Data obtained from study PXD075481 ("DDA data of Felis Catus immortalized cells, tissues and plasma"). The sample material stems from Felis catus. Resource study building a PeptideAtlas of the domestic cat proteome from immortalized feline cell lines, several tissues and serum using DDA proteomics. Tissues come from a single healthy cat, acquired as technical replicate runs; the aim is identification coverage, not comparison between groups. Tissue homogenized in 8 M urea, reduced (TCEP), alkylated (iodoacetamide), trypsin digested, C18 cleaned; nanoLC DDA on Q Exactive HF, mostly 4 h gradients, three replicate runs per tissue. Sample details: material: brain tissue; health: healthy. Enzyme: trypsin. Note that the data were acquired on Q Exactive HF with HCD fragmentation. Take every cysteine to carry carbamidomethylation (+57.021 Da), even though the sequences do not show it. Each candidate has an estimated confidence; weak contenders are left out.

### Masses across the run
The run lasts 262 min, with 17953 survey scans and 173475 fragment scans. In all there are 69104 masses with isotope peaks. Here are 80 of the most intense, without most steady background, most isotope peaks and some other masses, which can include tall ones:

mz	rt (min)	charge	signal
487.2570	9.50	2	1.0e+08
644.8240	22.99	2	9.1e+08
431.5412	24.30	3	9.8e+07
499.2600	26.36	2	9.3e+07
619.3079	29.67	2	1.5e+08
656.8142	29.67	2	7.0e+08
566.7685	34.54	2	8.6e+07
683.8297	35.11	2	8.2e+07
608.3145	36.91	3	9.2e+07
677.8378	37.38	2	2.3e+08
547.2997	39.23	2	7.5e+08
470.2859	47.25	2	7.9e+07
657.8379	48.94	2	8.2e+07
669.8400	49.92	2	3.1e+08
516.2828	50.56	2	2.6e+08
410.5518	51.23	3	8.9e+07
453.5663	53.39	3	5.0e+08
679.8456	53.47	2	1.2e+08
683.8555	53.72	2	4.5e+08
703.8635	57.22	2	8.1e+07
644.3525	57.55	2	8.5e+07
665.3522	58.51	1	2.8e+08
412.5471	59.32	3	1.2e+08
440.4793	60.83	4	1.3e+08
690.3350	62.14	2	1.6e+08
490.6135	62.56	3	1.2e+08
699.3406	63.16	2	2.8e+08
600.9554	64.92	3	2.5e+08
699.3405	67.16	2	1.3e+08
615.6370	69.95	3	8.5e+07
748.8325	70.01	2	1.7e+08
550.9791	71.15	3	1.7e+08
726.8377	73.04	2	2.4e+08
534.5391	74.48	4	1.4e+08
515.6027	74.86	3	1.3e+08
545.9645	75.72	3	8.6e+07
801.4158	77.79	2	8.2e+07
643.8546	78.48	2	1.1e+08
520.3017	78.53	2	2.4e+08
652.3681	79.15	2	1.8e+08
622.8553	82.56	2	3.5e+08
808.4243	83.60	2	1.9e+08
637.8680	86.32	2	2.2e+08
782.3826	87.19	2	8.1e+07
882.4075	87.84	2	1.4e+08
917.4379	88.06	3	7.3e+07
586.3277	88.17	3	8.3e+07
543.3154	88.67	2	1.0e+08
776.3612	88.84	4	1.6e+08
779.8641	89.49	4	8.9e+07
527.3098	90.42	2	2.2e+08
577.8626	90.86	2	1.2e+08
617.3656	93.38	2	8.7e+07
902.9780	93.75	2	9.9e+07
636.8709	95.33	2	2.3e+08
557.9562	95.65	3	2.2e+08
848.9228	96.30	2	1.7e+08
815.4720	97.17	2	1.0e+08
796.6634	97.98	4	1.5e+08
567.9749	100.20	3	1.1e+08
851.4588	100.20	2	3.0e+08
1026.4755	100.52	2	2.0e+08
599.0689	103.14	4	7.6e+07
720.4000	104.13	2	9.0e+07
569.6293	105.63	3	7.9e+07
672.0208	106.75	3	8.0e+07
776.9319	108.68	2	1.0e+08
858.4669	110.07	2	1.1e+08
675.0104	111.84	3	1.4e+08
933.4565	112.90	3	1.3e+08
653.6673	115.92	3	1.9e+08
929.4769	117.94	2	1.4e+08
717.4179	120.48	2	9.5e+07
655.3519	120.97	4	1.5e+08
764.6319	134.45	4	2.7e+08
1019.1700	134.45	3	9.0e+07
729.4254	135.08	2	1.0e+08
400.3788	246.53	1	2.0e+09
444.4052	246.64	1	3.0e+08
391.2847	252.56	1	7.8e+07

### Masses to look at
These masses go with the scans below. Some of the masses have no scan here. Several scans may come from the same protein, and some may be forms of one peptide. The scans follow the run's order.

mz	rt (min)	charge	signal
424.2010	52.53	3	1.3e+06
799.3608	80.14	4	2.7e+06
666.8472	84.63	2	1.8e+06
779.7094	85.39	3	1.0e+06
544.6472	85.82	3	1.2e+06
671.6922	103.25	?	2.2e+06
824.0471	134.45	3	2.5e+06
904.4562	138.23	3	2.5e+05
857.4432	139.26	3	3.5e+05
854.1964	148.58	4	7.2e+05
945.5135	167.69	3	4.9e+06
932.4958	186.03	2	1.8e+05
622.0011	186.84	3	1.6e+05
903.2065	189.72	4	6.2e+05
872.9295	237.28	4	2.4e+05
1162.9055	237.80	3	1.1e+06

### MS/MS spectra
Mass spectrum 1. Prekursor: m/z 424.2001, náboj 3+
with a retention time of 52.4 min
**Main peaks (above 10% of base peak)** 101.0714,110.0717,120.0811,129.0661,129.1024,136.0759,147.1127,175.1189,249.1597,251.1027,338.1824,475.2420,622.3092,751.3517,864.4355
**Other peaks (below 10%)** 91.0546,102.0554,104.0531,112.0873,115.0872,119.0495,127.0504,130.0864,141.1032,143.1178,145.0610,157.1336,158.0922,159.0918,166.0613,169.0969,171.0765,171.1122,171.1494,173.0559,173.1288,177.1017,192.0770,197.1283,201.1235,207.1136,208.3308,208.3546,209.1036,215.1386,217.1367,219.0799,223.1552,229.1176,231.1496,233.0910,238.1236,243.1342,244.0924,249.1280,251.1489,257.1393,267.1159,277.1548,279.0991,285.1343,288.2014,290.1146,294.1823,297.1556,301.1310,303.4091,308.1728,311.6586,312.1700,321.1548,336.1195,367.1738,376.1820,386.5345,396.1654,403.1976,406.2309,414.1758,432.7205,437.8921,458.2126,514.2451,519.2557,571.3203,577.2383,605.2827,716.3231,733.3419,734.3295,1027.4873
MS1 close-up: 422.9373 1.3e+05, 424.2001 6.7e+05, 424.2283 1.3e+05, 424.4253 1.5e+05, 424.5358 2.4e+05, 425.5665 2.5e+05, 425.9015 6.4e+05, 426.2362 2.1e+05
Peptide matches: {"AGDYIEFHYR": 0.99}
From: Complement C3 (C3, A0ABI8ASK7)
Ion assignments: {"175.1189": "y1", "338.1824": "y2", "475.2420": "y3", "238.1236": "y3++", "622.3092": "y4", "311.6586": "y4++", "751.3517": "y5", "376.1820": "y5++", "864.4355": "y6", "432.7205": "y6++", "1027.4873": "y7", "129.0661": "b2", "244.0924": "b3", "158.0922": "y1-NH3", "321.1548": "y2-NH3", "458.2126": "y3-NH3", "605.2827": "y4-NH3", "733.3419": "y5-H2O", "734.3295": "y5-NH3", "367.1738": "y5-H2O++", "101.0714": "a2", "145.0610": "internal GD-CO", "173.0559": "internal GD", "215.1386": "internal IE-CO", "243.1342": "internal IE", "249.1597": "internal YI-CO", "251.1027": "internal DY-CO", "257.1393": "internal FH-CO", "277.1548": "internal YI", "279.0991": "internal DY", "285.1343": "internal FH", "301.1310": "internal HY", "336.1195": "internal GDY", "396.1654": "internal EFH-H2O", "414.1758": "internal EFH", "577.2383": "internal EFHY", "102.0554": "immonium E", "110.0717": "immonium H", "112.0873": "immonium R-NH3", "120.0811": "immonium F", "136.0759": "immonium Y"}

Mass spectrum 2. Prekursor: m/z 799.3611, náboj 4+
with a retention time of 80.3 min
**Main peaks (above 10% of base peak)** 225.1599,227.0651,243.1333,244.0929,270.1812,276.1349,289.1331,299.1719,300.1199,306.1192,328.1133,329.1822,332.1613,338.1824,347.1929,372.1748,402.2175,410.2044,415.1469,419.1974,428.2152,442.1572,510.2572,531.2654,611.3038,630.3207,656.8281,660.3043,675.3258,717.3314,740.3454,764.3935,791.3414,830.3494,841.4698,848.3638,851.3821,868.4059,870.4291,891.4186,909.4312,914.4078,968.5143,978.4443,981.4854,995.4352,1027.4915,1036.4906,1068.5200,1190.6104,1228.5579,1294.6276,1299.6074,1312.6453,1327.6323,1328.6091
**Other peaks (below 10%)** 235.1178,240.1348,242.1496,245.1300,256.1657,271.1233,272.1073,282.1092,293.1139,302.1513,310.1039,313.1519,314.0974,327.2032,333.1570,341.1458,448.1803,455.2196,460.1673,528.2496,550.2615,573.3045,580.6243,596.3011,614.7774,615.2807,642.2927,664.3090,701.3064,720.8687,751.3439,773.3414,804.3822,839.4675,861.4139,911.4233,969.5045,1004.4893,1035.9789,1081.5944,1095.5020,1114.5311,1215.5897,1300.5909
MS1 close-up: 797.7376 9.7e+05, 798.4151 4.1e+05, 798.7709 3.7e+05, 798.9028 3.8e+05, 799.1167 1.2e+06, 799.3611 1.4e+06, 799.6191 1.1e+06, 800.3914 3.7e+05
Peptide matches: {"CKLEEMGFQDTDPDSKPFSLQETYEAK picked at isotope +1": 0.80, "CKLEEMGFQ[+0.9840]DTDPDSKPFSLQETYEAK": 0.20}
The 1 Da shift has two readings: isotope or deamidation.
From: Septin-type G domain-containing protein (SEPTIN6, A0ABI7VUJ0)
Ion assignments (best match): {"347.1929": "y3", "510.2572": "y4", "611.3038": "y5", "740.3454": "y6", "868.4059": "y7", "981.4854": "y8", "1068.5200": "y9", "1215.5897": "y10", "1312.6453": "y11", "656.8281": "y11++", "720.8687": "y12++", "764.3935": "y13++", "870.4291": "y15++", "580.6243": "y15+++", "1035.9789": "y18++", "289.1331": "b2", "402.2175": "b3", "531.2654": "b4", "660.3043": "b5", "791.3414": "b6", "848.3638": "b7", "995.4352": "b8", "329.1822": "y3-H2O", "851.3821": "y7-NH3", "1294.6276": "y11-H2O", "271.1233": "b2-H2O", "272.1073": "b2-NH3", "642.2927": "b5-H2O", "773.3414": "b6-H2O", "830.3494": "b7-H2O", "282.1092": "internal PDS-H2O", "300.1199": "internal PDS", "328.1133": "internal DPD", "332.1613": "internal PFS", "333.1570": "internal GFQ", "372.1748": "internal LEE", "415.1469": "internal DPDS", "428.2152": "internal PDSK", "448.1803": "internal GFQD", "460.1673": "internal QDTD", "573.3045": "internal PFSLQ"}

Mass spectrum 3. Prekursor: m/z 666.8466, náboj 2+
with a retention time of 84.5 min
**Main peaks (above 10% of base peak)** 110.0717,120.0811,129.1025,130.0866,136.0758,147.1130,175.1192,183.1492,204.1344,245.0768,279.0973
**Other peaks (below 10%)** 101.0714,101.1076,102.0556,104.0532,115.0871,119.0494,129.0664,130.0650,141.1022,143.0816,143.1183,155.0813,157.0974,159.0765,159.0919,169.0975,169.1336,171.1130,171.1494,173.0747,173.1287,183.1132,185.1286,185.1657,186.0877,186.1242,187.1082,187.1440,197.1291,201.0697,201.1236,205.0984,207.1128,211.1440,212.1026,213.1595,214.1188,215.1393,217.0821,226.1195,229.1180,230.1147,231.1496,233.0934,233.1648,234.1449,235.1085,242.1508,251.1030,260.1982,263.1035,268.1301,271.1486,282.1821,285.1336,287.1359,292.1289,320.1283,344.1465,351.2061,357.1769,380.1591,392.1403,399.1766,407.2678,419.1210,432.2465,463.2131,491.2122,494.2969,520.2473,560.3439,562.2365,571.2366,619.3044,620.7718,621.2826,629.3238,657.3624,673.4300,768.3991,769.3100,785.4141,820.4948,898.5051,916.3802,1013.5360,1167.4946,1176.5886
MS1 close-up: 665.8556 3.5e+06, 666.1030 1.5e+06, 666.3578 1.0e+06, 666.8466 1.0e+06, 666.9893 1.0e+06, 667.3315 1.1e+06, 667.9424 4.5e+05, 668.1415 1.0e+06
Peptide matches: {"GVYDIQYSFIK": 0.99}
From: Palmitoyl-protein thioesterase ABHD10, mitochondrial (ABHD10, A0ABI7XEW4)
Ion assignments: {"147.1130": "y1", "260.1982": "y2", "407.2678": "y3", "494.2969": "y4", "657.3624": "y5", "785.4141": "y6", "898.5051": "y7", "1013.5360": "y8", "1176.5886": "y9", "157.0974": "b2", "130.0866": "y1-NH3", "768.3991": "y6-NH3", "629.3238": "y10-H2O++", "129.1025": "a2", "201.1236": "internal DI-CO", "207.1128": "internal SF-CO", "229.1180": "internal DI", "233.0934": "internal YS-H2O", "235.1085": "internal SF", "242.1508": "internal IQ", "251.1030": "internal YS", "279.0973": "internal YD", "292.1289": "internal QY", "357.1769": "internal DIQ", "101.0714": "immonium Q", "101.1076": "immonium K", "120.0811": "immonium F", "136.0758": "immonium Y"}

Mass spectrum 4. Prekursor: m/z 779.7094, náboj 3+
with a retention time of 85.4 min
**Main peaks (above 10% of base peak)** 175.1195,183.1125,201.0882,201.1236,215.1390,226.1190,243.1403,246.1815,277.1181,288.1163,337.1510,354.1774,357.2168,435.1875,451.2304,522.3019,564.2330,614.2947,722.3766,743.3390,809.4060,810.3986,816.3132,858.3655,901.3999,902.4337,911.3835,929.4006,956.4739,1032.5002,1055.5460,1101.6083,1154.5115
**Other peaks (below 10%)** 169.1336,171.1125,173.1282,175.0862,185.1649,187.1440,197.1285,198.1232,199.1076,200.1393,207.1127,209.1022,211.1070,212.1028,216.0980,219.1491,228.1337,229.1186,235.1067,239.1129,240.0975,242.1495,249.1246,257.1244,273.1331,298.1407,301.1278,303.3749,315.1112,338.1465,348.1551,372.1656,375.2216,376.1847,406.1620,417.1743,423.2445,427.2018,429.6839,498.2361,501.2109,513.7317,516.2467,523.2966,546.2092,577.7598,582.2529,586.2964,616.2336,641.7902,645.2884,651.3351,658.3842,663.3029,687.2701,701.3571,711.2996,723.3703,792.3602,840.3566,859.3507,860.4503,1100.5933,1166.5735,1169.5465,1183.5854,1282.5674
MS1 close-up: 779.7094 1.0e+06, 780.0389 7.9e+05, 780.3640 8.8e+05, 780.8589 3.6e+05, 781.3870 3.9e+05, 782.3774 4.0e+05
Peptide matches: {"IEAHYEDAPQQVFSAEFEVK": 0.99}
From: Complement C3 (C3, A0ABI8ASK7)
Ion assignments: {"246.1815": "y2", "375.2216": "y3", "651.3351": "y5", "722.3766": "y6", "809.4060": "y7", "956.4739": "y8", "1055.5460": "y9", "451.2304": "b4", "226.1190": "b4++", "614.2947": "b5", "743.3390": "b6", "858.3655": "b7", "429.6839": "b7++", "929.4006": "b8", "513.7317": "b9++", "1154.5115": "b10", "577.7598": "b10++", "1282.5674": "b11", "641.7902": "b11++", "357.2168": "y3-H2O", "1166.5735": "y10-NH3", "840.3566": "b7-H2O", "911.3835": "b8-H2O", "215.1390": "a2", "586.2964": "a5", "200.1393": "internal QV-CO", "201.0882": "internal EA", "201.1236": "internal EV-CO", "207.1127": "internal FS-CO", "209.1022": "internal AH", "211.1070": "internal EV-H2O", "228.1337": "internal QV", "229.1186": "internal EV", "235.1067": "internal FS", "249.1246": "internal EF-CO", "257.1244": "internal QQ", "273.1331": "internal HY-CO", "277.1181": "internal EF", "301.1278": "internal HY", "338.1465": "internal EAH", "348.1551": "internal AEF", "354.1774": "internal PQQ", "372.1656": "internal AHY", "376.1847": "internal FEV", "406.1620": "internal EFE", "435.1875": "internal FSAE", "501.2109": "internal EAHY"}

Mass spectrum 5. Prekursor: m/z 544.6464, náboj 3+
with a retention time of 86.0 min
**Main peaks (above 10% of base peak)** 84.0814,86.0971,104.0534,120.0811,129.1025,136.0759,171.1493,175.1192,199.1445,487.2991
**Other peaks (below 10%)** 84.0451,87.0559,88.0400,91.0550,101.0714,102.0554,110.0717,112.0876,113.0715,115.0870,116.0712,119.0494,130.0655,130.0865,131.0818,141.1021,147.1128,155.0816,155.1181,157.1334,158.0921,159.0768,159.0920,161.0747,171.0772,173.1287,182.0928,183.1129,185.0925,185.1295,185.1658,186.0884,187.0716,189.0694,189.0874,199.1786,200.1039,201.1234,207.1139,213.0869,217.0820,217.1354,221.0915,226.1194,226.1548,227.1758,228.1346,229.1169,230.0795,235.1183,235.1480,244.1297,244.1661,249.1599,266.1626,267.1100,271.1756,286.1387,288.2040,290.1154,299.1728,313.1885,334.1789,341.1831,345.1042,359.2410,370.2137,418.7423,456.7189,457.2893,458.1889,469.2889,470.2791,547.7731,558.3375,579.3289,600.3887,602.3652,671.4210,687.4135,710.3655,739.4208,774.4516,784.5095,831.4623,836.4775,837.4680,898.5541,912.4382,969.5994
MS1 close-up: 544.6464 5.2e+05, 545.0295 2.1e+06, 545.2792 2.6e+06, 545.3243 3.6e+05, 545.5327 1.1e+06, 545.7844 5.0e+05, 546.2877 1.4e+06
Peptide matches: {"VVIYGMANLLTGPKR": 0.99}
From: Enoyl reductase (ER) domain-containing protein (VAT1, A0ABI7WPM1)
Ion assignments: {"175.1192": "y1", "457.2893": "y4", "558.3375": "y5", "671.4210": "y6", "784.5095": "y7", "898.5541": "y8", "579.3289": "y11++", "199.1445": "b2", "158.0921": "y1-NH3", "171.1493": "a2", "131.0818": "internal TG-CO", "155.0816": "internal GP", "159.0768": "internal TG", "161.0747": "internal GM-CO", "186.0884": "internal AN", "189.0694": "internal GM", "221.0915": "internal YG", "226.1548": "internal PK", "227.1758": "internal LL", "228.1346": "internal NL", "299.1728": "internal ANL", "334.1789": "internal IYG", "84.0814": "immonium K-NH3", "86.0971": "immonium L/I", "87.0559": "immonium N", "104.0534": "immonium M", "112.0876": "immonium R-NH3", "136.0759": "immonium Y"}

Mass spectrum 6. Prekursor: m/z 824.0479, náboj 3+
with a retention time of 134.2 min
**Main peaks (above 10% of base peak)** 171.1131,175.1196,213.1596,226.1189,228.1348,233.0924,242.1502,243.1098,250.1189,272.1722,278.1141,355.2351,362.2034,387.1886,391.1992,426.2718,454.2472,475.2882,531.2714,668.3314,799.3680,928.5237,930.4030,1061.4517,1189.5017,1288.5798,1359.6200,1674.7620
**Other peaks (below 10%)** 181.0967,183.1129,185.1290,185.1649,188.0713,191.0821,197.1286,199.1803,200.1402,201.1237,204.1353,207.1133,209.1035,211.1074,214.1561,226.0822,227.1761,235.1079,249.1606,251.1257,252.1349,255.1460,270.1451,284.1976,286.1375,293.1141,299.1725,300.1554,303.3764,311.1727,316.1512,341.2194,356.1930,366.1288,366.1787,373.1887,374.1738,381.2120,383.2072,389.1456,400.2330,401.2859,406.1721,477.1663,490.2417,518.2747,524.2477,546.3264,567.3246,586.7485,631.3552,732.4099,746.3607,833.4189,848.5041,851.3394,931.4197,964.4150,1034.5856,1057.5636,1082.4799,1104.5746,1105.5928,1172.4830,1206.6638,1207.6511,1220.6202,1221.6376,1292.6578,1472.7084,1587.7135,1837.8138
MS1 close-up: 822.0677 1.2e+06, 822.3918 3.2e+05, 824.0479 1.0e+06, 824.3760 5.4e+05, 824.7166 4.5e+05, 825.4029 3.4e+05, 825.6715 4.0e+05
Peptide matches: {"NYINQYSDIAVQMMMHMQPR": 0.99}
From: Prosaposin (PSAP, A0ABI7YHN0)
Ion assignments: {"175.1196": "y1", "272.1722": "y2", "400.2330": "y3", "531.2714": "y4", "668.3314": "y5", "799.3680": "y6", "930.4030": "y7", "1061.4517": "y8", "1189.5017": "y9", "1288.5798": "y10", "1359.6200": "y11", "1472.7084": "y12", "1587.7135": "y13", "1674.7620": "y14", "1837.8138": "y15", "278.1141": "b2", "391.1992": "b3", "255.1460": "y2-NH3", "383.2072": "y3-NH3", "1172.4830": "y9-NH3", "586.7485": "y9-NH3++", "373.1887": "b3-H2O", "374.1738": "b3-NH3", "250.1189": "a2", "284.1976": "internal IAV", "299.1725": "internal AVQ", "300.1554": "internal DIA", "316.1512": "internal SDI", "356.1930": "internal INQ", "366.1288": "internal YSD", "387.1886": "internal SDIA", "406.1721": "internal NQY"}

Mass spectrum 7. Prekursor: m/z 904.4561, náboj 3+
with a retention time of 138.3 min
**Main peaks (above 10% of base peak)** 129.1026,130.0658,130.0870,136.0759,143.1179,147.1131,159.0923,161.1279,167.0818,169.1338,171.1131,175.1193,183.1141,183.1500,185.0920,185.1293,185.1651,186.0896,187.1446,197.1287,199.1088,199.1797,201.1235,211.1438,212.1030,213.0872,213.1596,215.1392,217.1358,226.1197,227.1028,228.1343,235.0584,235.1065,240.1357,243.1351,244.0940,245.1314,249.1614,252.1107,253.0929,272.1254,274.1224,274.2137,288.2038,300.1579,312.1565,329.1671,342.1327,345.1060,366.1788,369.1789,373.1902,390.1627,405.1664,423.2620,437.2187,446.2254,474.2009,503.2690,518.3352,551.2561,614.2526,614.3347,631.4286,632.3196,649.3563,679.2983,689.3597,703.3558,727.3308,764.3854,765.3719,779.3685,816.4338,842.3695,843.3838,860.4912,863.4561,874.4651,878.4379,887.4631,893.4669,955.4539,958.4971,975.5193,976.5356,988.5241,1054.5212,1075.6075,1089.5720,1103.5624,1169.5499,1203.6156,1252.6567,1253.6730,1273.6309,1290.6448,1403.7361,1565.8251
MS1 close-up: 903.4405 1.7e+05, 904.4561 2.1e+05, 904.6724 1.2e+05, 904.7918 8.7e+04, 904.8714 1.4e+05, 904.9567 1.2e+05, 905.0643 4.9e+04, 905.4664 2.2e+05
Peptide matches: {"DFVDHIDLVDPVDGVVLVDPEYLK": 0.99}
From: Beta-arrestin-1 (ARRB1, A0ABI8A6F0)
Ion assignments: {"147.1131": "y1", "423.2620": "y3", "649.3563": "y5", "764.3854": "y6", "863.4561": "y7", "976.5356": "y8", "1075.6075": "y9", "614.2526": "b5", "842.3695": "b7", "955.4539": "b8", "1054.5212": "b9", "1169.5499": "b10", "129.1026": "y1-H2O", "130.0870": "y1-NH3", "235.1065": "a2", "272.1254": "internal VDG", "312.1565": "internal VDP", "342.1327": "internal DPE", "366.1788": "internal DHI", "369.1789": "internal PVDG", "136.0759": "immonium Y"}

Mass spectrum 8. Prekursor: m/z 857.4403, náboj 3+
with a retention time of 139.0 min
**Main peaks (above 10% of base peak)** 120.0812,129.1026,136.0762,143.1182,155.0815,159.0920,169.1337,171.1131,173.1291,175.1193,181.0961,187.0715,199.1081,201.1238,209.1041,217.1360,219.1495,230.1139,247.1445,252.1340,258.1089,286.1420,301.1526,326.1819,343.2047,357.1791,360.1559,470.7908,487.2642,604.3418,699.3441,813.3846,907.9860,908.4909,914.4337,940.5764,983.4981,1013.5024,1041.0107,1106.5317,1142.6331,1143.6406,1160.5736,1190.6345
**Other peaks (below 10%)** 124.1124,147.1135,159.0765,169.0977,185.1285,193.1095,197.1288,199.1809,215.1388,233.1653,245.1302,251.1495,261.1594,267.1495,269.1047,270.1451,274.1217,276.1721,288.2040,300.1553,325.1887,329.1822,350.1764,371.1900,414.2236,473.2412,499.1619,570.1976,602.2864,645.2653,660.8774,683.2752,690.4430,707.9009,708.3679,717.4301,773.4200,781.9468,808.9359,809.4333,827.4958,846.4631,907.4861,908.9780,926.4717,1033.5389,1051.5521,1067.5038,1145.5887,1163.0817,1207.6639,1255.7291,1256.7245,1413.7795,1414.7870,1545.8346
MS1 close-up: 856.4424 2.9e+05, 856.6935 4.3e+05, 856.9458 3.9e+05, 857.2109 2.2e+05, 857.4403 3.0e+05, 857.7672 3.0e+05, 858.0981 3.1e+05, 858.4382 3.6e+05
Peptide matches: {"FFKPGMPFDLMVFVTNPDGSPAR": 0.99}
From: Complement C3 (C3, A0ABI8ASK7)
Ion assignments: {"175.1193": "y1", "343.2047": "y3", "487.2642": "y5", "602.2864": "y6", "699.3441": "y7", "350.1764": "y7++", "813.3846": "y8", "914.4337": "y9", "1013.5024": "y10", "1160.5736": "y11", "1067.5038": "b9", "326.1819": "y3-NH3", "252.1340": "b4-NH3++", "267.1495": "a2", "360.1559": "internal PFD", "473.2412": "internal PFDL", "120.0812": "immonium F"}

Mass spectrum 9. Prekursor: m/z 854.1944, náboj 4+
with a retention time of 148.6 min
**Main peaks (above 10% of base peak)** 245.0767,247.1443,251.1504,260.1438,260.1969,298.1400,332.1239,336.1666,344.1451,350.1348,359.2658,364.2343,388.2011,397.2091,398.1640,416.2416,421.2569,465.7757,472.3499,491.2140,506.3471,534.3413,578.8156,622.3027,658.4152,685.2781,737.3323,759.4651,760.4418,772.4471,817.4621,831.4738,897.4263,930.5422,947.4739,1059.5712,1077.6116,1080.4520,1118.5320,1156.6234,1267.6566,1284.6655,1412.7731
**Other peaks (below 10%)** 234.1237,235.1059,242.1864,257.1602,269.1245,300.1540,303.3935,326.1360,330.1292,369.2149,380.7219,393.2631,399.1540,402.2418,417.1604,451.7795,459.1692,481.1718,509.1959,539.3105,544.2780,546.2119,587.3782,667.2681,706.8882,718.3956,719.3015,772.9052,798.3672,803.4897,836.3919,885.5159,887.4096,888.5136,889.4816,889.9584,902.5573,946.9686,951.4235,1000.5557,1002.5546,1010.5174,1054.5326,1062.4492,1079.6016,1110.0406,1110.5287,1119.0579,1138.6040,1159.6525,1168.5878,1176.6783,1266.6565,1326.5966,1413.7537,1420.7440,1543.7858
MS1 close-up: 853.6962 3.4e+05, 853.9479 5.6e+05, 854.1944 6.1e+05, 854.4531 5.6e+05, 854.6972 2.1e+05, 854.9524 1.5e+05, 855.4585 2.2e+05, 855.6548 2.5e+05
Peptide matches: {"LHLGIPEAVFVEDVDSFMKQPGNETADIVLK picked at isotope +2": 0.75, "LHLGIPEAVFVEDVDSFMKQ[+0.9840]PGNETADIVLK picked at isotope +1": 0.20}
The 1 Da shift has two readings: isotope or deamidation.
From: Prefoldin subunit 3 (VBP1, A0ABI7VUC2)
Ion assignments (best match): {"260.1969": "y2", "359.2658": "y3", "472.3499": "y4", "587.3782": "y5", "658.4152": "y6", "759.4651": "y7", "888.5136": "y8", "1002.5546": "y9", "1059.5712": "y10", "1156.6234": "y11", "578.8156": "y11++", "1412.7731": "y13", "706.8882": "y13++", "946.9686": "y17++", "1054.5326": "y29+++", "251.1504": "b2", "364.2343": "b3", "421.2569": "b4", "534.3413": "b5", "760.4418": "b7", "380.7219": "b7++", "831.4738": "b8", "416.2416": "b8++", "930.5422": "b9", "465.7757": "b9++", "1077.6116": "b10", "539.3105": "b10++", "1176.6783": "b11", "1420.7440": "b13", "242.1864": "y2-H2O", "1138.6040": "y11-H2O", "1266.6565": "y12-H2O", "1267.6566": "y12-NH3", "1110.0406": "y20-NH3++", "1168.5878": "b21-NH3++", "393.2631": "a4", "506.3471": "a5", "235.1059": "internal SF", "245.0767": "internal ED", "247.1443": "internal VF", "257.1602": "internal KQ", "260.1438": "internal MK", "269.1245": "internal PGN", "298.1400": "internal PEA", "300.1540": "internal EAV", "326.1360": "internal VED-H2O", "330.1292": "internal DVD", "332.1239": "internal DSF-H2O", "344.1451": "internal VED", "350.1348": "internal DSF", "388.2011": "internal MKQ", "397.2091": "internal GIPE", "417.1604": "internal DVDS", "491.2140": "internal FVED", "544.2780": "internal PEAVF", "947.4739": "y17++ M+1"}

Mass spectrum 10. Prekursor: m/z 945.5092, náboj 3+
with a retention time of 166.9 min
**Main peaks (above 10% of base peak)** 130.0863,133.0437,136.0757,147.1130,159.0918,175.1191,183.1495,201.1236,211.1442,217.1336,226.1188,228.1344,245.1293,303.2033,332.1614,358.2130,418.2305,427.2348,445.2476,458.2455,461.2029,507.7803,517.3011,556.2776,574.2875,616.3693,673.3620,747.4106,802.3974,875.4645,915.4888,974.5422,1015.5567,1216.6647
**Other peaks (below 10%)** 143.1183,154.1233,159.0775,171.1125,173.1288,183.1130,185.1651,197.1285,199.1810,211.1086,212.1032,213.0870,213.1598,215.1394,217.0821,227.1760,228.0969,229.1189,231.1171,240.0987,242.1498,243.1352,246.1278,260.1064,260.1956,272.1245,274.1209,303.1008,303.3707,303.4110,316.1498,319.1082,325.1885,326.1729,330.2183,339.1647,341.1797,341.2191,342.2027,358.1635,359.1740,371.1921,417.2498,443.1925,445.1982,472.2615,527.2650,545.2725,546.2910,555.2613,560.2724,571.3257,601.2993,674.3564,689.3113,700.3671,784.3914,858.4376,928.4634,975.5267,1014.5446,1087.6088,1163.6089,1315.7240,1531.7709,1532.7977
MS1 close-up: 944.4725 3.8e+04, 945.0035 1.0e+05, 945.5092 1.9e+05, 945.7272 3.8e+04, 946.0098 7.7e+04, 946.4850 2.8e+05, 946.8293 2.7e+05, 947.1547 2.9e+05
Peptide matches: {"MAALTEGLARDKGALGHQVLQLEQER": 0.90}
From: Rootletin-like coiled-coil domain-containing protein (CROCC2, A0ABI7XCN3)
Ion assignments: {"175.1191": "y1", "674.3564": "y5", "802.3974": "y6", "915.4888": "y7", "458.2455": "y7++", "274.1209": "b3", "858.4376": "b9", "1014.5446": "b10", "507.7803": "b10++", "272.1245": "y4-H2O++", "784.3914": "y6-H2O", "1015.5567": "y18-H2O++", "556.2776": "b11-H2O++", "246.1278": "a3"}

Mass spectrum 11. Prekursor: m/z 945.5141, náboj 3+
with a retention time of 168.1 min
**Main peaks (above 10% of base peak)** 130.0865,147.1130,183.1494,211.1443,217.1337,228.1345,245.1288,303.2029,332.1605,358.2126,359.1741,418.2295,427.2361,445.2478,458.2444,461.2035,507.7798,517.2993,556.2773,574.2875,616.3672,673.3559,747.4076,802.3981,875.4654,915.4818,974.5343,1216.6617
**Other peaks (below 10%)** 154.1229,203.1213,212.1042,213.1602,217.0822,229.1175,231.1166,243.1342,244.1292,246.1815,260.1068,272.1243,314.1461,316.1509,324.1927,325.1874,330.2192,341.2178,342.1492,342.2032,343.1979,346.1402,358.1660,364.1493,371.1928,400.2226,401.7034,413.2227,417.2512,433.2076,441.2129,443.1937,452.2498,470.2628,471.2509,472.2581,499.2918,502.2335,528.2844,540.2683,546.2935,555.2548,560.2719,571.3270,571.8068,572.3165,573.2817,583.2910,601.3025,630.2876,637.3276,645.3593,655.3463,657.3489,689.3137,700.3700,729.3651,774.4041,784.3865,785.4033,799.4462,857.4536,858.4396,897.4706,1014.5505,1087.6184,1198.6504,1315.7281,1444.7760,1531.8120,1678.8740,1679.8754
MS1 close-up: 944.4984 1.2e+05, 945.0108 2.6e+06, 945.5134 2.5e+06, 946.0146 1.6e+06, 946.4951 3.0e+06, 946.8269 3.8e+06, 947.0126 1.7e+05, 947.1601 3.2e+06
The same precursor as scan 10. Recurring here: scan 10's b9, y6, y7 and y7++.
Peptide matches: {"MAALTEGLARDKGALGHQVLQLEQER": 0.60}
From: Rootletin-like coiled-coil domain-containing protein (CROCC2, A0ABI7XCN3), if the peptide is right
Ion assignments: {"802.3981": "y6", "401.7034": "y6++", "915.4818": "y7", "458.2444": "y7++", "571.8068": "y9++", "858.4396": "b9", "272.1243": "y4-H2O++", "784.3865": "y6-H2O", "897.4706": "y7-H2O", "556.2773": "b11-H2O++"}

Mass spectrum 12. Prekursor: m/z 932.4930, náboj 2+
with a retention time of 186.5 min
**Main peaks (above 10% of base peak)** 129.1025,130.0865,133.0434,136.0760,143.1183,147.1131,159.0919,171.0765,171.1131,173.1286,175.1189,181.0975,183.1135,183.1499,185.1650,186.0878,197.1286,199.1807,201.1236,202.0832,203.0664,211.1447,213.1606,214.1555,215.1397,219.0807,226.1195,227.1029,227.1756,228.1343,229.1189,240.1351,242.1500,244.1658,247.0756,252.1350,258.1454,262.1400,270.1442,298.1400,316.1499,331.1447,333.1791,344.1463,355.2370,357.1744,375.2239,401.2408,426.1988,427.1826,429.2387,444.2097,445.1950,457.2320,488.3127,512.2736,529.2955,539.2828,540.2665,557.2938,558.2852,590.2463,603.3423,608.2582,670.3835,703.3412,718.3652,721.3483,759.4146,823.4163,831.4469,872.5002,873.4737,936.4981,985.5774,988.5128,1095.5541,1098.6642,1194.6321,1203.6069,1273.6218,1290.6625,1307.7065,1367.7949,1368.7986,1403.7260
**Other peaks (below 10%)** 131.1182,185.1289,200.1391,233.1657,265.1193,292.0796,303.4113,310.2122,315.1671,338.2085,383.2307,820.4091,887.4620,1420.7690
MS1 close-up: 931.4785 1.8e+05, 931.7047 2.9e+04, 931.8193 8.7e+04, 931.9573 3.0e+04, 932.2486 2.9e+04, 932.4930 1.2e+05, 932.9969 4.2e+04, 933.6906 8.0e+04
Peptide matches: {"SDIQLLVYTIDDLIDK": 0.99}
From: Palmitoyl-protein thioesterase ABHD10, mitochondrial (ABHD10, A0ABI7XEW4)
Ion assignments: {"147.1131": "y1", "262.1400": "y2", "375.2239": "y3", "488.3127": "y4", "603.3423": "y5", "718.3652": "y6", "831.4469": "y7", "1095.5541": "y9", "1194.6321": "y10", "1307.7065": "y11", "1420.7690": "y12", "203.0664": "b2", "316.1499": "b3", "444.2097": "b4", "557.2938": "b5", "670.3835": "b6", "129.1025": "y1-H2O", "130.0865": "y1-NH3", "1290.6625": "y11-NH3", "298.1400": "b3-H2O", "426.1988": "b4-H2O", "427.1826": "b4-NH3", "539.2828": "b5-H2O", "540.2665": "b5-NH3", "529.2955": "a5", "344.1463": "internal IDD", "355.2370": "internal IQL", "357.1744": "internal DIQ", "445.1950": "internal TIDD", "457.2320": "internal IDDL", "136.0760": "immonium Y"}

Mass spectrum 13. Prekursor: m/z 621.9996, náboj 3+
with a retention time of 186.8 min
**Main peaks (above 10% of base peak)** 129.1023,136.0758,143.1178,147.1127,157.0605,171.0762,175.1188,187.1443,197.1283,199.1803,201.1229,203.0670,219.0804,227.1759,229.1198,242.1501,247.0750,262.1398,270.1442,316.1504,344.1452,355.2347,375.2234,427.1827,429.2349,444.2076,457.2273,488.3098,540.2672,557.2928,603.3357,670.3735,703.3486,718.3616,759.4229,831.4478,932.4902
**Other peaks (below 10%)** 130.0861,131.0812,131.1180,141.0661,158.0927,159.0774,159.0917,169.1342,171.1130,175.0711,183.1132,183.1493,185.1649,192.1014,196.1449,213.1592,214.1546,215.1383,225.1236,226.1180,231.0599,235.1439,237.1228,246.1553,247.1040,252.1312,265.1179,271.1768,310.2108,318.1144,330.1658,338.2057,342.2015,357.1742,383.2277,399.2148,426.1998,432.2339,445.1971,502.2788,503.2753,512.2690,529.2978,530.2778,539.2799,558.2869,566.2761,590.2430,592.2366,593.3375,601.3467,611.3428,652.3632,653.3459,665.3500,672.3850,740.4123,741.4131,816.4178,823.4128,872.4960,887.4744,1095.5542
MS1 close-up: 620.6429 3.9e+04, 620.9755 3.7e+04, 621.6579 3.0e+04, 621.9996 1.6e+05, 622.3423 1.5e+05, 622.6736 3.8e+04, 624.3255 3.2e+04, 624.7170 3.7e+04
The same neutral mass as scan 12, at another charge and at about the same time. The peaks in common include scan 12's y1, y2, y3, y4, y5, y6, y7 and y9.
Peptide matches: {"SDIQLLVYTIDDLIDK": 0.99}
From: Palmitoyl-protein thioesterase ABHD10, mitochondrial (ABHD10, A0ABI7XEW4)
Ion assignments: {"147.1127": "y1", "262.1398": "y2", "375.2234": "y3", "488.3098": "y4", "603.3357": "y5", "718.3616": "y6", "831.4478": "y7", "1095.5542": "y9", "203.0670": "b2", "316.1504": "b3", "444.2076": "b4", "557.2928": "b5", "670.3735": "b6", "129.1023": "y1-H2O", "130.0861": "y1-NH3", "426.1998": "b4-H2O", "427.1827": "b4-NH3", "539.2799": "b5-H2O", "540.2672": "b5-NH3", "652.3632": "b6-H2O", "653.3459": "b6-NH3", "175.0711": "a2", "529.2978": "a5", "185.1649": "internal LV-CO", "187.1443": "internal TI-CO", "197.1283": "internal TI-H2O", "199.1803": "internal LL-CO", "201.1229": "internal DI-CO", "213.1592": "internal LV", "214.1546": "internal IQ-CO", "215.1383": "internal TI", "227.1759": "internal LL", "229.1198": "internal DI", "231.0599": "internal DD", "237.1228": "internal YT-CO", "242.1501": "internal IQ", "265.1179": "internal YT", "330.1658": "internal TID", "342.2015": "internal DLI", "344.1452": "internal IDD", "355.2347": "internal IQL", "357.1742": "internal DIQ", "457.2273": "internal IDDL", "136.0758": "immonium Y"}

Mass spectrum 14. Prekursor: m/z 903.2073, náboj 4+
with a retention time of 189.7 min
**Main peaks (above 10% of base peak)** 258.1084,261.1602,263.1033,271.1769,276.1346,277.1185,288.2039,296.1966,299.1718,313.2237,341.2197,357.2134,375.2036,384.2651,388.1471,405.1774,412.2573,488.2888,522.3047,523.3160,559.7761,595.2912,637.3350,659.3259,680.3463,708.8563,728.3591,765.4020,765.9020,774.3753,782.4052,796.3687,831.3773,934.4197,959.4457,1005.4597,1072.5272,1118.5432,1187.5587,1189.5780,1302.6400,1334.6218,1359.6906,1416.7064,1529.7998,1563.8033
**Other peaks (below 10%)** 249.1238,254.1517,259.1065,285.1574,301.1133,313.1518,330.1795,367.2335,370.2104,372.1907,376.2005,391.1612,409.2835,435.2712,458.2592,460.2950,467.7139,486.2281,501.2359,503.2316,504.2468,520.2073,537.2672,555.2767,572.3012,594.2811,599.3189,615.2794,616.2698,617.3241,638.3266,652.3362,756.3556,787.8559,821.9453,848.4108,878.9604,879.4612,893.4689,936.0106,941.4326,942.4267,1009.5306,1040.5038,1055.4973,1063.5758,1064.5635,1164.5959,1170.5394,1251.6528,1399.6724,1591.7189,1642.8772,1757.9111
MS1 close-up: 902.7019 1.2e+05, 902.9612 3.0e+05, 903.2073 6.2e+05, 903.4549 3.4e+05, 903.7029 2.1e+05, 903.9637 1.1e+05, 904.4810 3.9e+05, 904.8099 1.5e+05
Peptide matches: {"KLDTNSDGQLDFQEFLN[+0.9840]LIGGLAIACHDSFLR picked at isotope +1": 0.85, "KLDTNSDGQLDFQEFLNLIGGLAIACHDSFLR picked at isotope +2": 0.05}
The 1 Da shift has two readings: isotope or deamidation.
From: Protein S100 (S100A11, A0ABI7ZF55)
Ion assignments (best match): {"288.2039": "y2", "435.2712": "y3", "522.3047": "y4", "637.3350": "y5", "934.4197": "y7", "467.7139": "y7++", "1005.4597": "y8", "503.2316": "y8++", "1118.5432": "y9", "559.7761": "y9++", "1189.5780": "y10", "595.2912": "y10++", "1359.6906": "y12", "680.3463": "y12++", "1416.7064": "y13", "708.8563": "y13++", "1529.7998": "y14", "765.4020": "y14++", "1642.8772": "y15", "821.9453": "y15++", "1757.9111": "y16", "879.4612": "y16++", "936.0106": "y17++", "1009.5306": "y18++", "357.2134": "b3", "458.2592": "b4", "572.3012": "b5", "774.3753": "b7", "831.3773": "b8", "959.4457": "b9", "1072.5272": "b10", "1187.5587": "b11", "594.2811": "b11++", "1334.6218": "b12", "1591.7189": "b14", "796.3687": "b14++", "1040.5038": "b18++", "271.1769": "y2-NH3", "1399.6724": "y13-NH3", "555.2767": "b5-NH3", "756.3556": "b7-H2O", "941.4326": "b9-H2O", "942.4267": "b9-NH3", "1055.4973": "b10-NH3", "1170.5394": "b11-NH3", "787.8559": "b14-NH3++", "249.1238": "internal EF-CO", "258.1084": "internal QE", "259.1065": "internal EF-H2O", "261.1602": "internal FL", "263.1033": "internal DF", "276.1346": "internal FQ", "277.1185": "internal EF", "299.1718": "internal GQL", "301.1133": "internal DGQ", "341.2197": "internal LIGG", "388.1471": "internal SDGQ", "391.1612": "internal DFQ", "405.1774": "internal FQE", "504.2468": "internal QLDF", "520.2073": "internal DFQE", "765.9020": "y14++ M+1"}

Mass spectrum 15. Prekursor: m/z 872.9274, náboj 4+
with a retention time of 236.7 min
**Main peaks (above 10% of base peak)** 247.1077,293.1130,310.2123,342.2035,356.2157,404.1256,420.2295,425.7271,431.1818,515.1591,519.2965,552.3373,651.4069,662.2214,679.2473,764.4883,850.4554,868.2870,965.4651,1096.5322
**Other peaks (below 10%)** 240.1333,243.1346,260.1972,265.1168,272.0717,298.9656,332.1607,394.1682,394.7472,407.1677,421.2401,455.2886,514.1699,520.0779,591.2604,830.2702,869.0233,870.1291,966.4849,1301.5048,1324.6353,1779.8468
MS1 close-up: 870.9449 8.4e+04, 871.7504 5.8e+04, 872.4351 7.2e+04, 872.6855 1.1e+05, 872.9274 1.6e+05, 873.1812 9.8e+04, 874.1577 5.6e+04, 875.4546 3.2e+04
Peptide matches: {"QCDQFVTEYEPVLIEVLVEVMDPSFVCLK picked at isotope +2": 0.85}
From: Prosaposin (PSAP, A0ABI7YHN0)
Ion assignments: {"260.1972": "y2", "420.2295": "y3", "519.2965": "y4", "850.4554": "y7", "425.7271": "y7++", "965.4651": "y8", "1096.5322": "y9", "1324.6353": "y11", "404.1256": "b3", "679.2473": "b5", "272.0717": "b2-NH3", "514.1699": "b4-H2O", "515.1591": "b4-NH3", "662.2214": "b5-NH3", "243.1346": "internal IE", "265.1168": "internal EY-CO", "293.1130": "internal EY", "310.2123": "internal PVL", "332.1607": "internal PSF", "342.2035": "internal IEV", "455.2886": "internal VLIE", "552.3373": "internal PVLIE", "591.2604": "internal PSFVC", "651.4069": "internal PVLIEV"}

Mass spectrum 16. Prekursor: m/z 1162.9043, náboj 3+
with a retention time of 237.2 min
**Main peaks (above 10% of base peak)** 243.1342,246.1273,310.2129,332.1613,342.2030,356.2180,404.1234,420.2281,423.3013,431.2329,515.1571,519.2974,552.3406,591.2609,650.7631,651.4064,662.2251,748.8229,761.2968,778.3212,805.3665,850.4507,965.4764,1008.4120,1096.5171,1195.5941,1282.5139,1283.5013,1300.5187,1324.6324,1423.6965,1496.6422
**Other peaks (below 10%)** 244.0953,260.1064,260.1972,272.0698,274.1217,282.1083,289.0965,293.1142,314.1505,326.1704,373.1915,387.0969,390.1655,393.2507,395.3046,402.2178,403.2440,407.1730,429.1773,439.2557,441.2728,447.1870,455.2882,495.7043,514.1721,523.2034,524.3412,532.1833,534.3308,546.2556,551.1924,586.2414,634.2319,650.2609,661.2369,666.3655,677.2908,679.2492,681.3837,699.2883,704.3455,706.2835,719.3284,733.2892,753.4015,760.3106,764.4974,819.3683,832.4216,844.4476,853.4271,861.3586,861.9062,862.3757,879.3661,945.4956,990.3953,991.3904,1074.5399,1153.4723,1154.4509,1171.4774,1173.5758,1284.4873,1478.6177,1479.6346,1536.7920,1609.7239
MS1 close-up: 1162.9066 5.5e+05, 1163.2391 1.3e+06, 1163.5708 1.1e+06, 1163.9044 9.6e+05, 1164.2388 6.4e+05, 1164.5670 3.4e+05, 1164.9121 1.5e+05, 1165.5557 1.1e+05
Peptide matches: {"QCDQFVTEYEPVLIEVLVEVMDPSFVCLK": 0.99}
From: Prosaposin (PSAP, A0ABI7YHN0)
Ion assignments: {"260.1972": "y2", "420.2281": "y3", "519.2974": "y4", "666.3655": "y5", "753.4015": "y6", "850.4507": "y7", "965.4764": "y8", "1096.5171": "y9", "1195.5941": "y10", "1324.6324": "y11", "1423.6965": "y12", "1536.7920": "y13", "289.0965": "b2", "404.1234": "b3", "532.1833": "b4", "679.2492": "b5", "778.3212": "b6", "879.3661": "b7", "1008.4120": "b8", "1171.4774": "b9", "1300.5187": "b10", "1496.6422": "b12", "1609.7239": "b13", "402.2178": "y3-H2O", "272.0698": "b2-NH3", "387.0969": "b3-NH3", "514.1721": "b4-H2O", "515.1571": "b4-NH3", "661.2369": "b5-H2O", "662.2251": "b5-NH3", "760.3106": "b6-H2O", "761.2968": "b6-NH3", "861.3586": "b7-H2O", "990.3953": "b8-H2O", "991.3904": "b8-NH3", "1153.4723": "b9-H2O", "1154.4509": "b9-NH3", "1282.5139": "b10-H2O", "1283.5013": "b10-NH3", "1478.6177": "b12-H2O", "243.1342": "internal IE", "244.0953": "internal DQ", "246.1273": "internal CL-CO", "260.1064": "internal VC", "274.1217": "internal CL", "293.1142": "internal EY", "310.2129": "internal PVL", "314.1505": "internal PSF-H2O", "326.1704": "internal EPV", "332.1613": "internal PSF", "342.2030": "internal IEV", "356.2180": "internal LIE", "373.1915": "internal VCL", "390.1655": "internal YEP", "407.1730": "internal FVC", "431.2329": "internal PSFV", "439.2557": "internal EPVL", "441.2728": "internal EVLV", "447.1870": "internal DPSF", "455.2882": "internal VLIE", "523.2034": "internal TEYE", "551.1924": "internal CDQF", "552.3406": "internal PVLIE", "591.2609": "internal PSFVC", "651.4064": "internal PVLIEV", "704.3455": "internal PSFVCL"}

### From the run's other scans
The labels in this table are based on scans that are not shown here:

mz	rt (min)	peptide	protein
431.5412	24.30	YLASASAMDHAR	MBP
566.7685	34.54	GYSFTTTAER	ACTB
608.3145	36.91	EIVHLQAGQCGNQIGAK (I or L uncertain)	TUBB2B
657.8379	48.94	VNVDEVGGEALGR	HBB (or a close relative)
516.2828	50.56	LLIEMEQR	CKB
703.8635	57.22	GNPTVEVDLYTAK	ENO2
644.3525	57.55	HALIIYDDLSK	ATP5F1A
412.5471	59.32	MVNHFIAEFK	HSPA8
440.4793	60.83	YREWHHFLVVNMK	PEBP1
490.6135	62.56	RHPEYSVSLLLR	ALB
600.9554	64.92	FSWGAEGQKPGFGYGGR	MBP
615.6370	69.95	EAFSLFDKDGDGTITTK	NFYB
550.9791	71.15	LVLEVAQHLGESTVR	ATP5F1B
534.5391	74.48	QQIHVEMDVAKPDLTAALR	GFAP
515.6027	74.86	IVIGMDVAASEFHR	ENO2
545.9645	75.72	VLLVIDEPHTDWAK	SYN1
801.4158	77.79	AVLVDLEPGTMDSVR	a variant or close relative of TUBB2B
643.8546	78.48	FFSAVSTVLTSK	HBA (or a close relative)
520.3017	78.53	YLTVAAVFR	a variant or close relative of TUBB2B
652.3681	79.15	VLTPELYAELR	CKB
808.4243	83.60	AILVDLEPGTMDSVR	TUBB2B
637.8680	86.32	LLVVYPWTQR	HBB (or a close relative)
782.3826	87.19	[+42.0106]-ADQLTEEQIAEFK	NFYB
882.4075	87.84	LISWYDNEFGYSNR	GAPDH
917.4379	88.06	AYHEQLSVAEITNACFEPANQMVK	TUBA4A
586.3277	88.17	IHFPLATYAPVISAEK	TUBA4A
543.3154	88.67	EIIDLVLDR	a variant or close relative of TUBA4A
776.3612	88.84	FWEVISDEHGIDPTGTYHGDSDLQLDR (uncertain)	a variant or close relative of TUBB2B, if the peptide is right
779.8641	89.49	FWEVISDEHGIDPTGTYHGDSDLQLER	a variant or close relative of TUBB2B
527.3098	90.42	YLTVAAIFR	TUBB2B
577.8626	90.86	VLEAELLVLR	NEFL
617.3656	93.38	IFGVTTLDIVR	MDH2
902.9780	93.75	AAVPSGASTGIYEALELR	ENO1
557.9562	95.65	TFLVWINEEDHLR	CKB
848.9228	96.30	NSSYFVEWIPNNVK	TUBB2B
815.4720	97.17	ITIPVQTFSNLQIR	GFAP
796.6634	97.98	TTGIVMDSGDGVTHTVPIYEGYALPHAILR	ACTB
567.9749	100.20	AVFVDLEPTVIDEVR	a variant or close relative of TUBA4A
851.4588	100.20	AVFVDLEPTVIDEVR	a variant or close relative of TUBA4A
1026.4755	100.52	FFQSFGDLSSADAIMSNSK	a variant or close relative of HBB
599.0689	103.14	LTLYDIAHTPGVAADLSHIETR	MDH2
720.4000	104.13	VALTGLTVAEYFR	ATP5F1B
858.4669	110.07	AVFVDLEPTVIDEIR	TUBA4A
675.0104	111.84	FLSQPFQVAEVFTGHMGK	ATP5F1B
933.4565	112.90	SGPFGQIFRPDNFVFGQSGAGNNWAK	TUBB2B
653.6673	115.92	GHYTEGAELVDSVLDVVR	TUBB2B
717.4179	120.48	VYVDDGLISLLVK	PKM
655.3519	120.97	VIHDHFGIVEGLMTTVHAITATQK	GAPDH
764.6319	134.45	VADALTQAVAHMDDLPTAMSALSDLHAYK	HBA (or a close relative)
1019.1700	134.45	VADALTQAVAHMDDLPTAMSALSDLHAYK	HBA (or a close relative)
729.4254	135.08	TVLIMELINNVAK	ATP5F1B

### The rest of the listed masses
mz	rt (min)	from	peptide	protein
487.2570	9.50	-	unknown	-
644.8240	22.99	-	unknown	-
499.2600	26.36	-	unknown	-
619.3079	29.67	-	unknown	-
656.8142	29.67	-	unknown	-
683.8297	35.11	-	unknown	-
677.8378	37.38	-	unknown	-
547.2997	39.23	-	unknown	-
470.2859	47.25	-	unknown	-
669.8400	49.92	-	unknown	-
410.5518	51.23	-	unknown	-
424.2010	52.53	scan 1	AGDYIEFHYR	Complement C3 (A0ABI8ASK7)
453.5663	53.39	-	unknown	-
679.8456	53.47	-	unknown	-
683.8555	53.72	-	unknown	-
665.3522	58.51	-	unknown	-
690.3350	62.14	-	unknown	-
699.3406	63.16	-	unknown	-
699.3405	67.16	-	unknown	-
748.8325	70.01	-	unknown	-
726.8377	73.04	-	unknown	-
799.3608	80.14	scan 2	CKLEEMGFQDTDPDSKPFSLQETYEAK picked at isotope +1 (uncertain)	SEPTIN6
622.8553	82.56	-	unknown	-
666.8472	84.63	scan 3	GVYDIQYSFIK	ABHD10
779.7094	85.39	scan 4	IEAHYEDAPQQVFSAEFEVK	Complement C3 (A0ABI8ASK7)
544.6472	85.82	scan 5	VVIYGMANLLTGPKR	VAT1
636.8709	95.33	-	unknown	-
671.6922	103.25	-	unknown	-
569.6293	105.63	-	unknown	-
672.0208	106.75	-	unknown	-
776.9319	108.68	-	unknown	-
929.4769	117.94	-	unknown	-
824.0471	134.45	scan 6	NYINQYSDIAVQMMMHMQPR	PSAP
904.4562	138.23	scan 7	DFVDHIDLVDPVDGVVLVDPEYLK	ARRB1
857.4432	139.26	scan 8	FFKPGMPFDLMVFVTNPDGSPAR	Complement C3 (A0ABI8ASK7)
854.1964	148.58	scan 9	LHLGIPEAVFVEDVDSFMKQPGNETADIVLK picked at isotope +2 (uncertain)	VBP1
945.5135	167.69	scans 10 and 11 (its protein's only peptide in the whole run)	MAALTEGLARDKGALGHQVLQLEQER	CROCC2 (rests on one peptide)
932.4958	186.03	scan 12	SDIQLLVYTIDDLIDK	ABHD10
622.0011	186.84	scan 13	SDIQLLVYTIDDLIDK	ABHD10
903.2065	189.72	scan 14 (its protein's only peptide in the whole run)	KLDTNSDGQLDFQEFLN[+0.9840]LIGGLAIACHDSFLR picked at isotope +1	S100A11 (rests on one peptide)
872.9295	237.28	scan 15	QCDQFVTEYEPVLIEVLVEVMDPSFVCLK picked at isotope +2	PSAP
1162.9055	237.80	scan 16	QCDQFVTEYEPVLIEVLVEVMDPSFVCLK	PSAP
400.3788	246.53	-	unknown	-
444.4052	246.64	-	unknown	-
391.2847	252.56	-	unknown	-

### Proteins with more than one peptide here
- Scans 1, 4 and 8: 3 peptides of Complement C3 (C3, A0ABI8ASK7). These scans cover residues 206-225, 363-385 and 1173-1182 of its 1741 residues.
- Scans 3, 12 and 13: 2 peptides of Palmitoyl-protein thioesterase ABHD10, mitochondrial (ABHD10, A0ABI7XEW4). These scans cover residues 282-292 and 354-369 of its 375 residues.
- Scans 6, 15 and 16: 2 peptides of Prosaposin (PSAP, A0ABI7YHN0). These scans cover residues 290-309 and 497-525 of its 571 residues.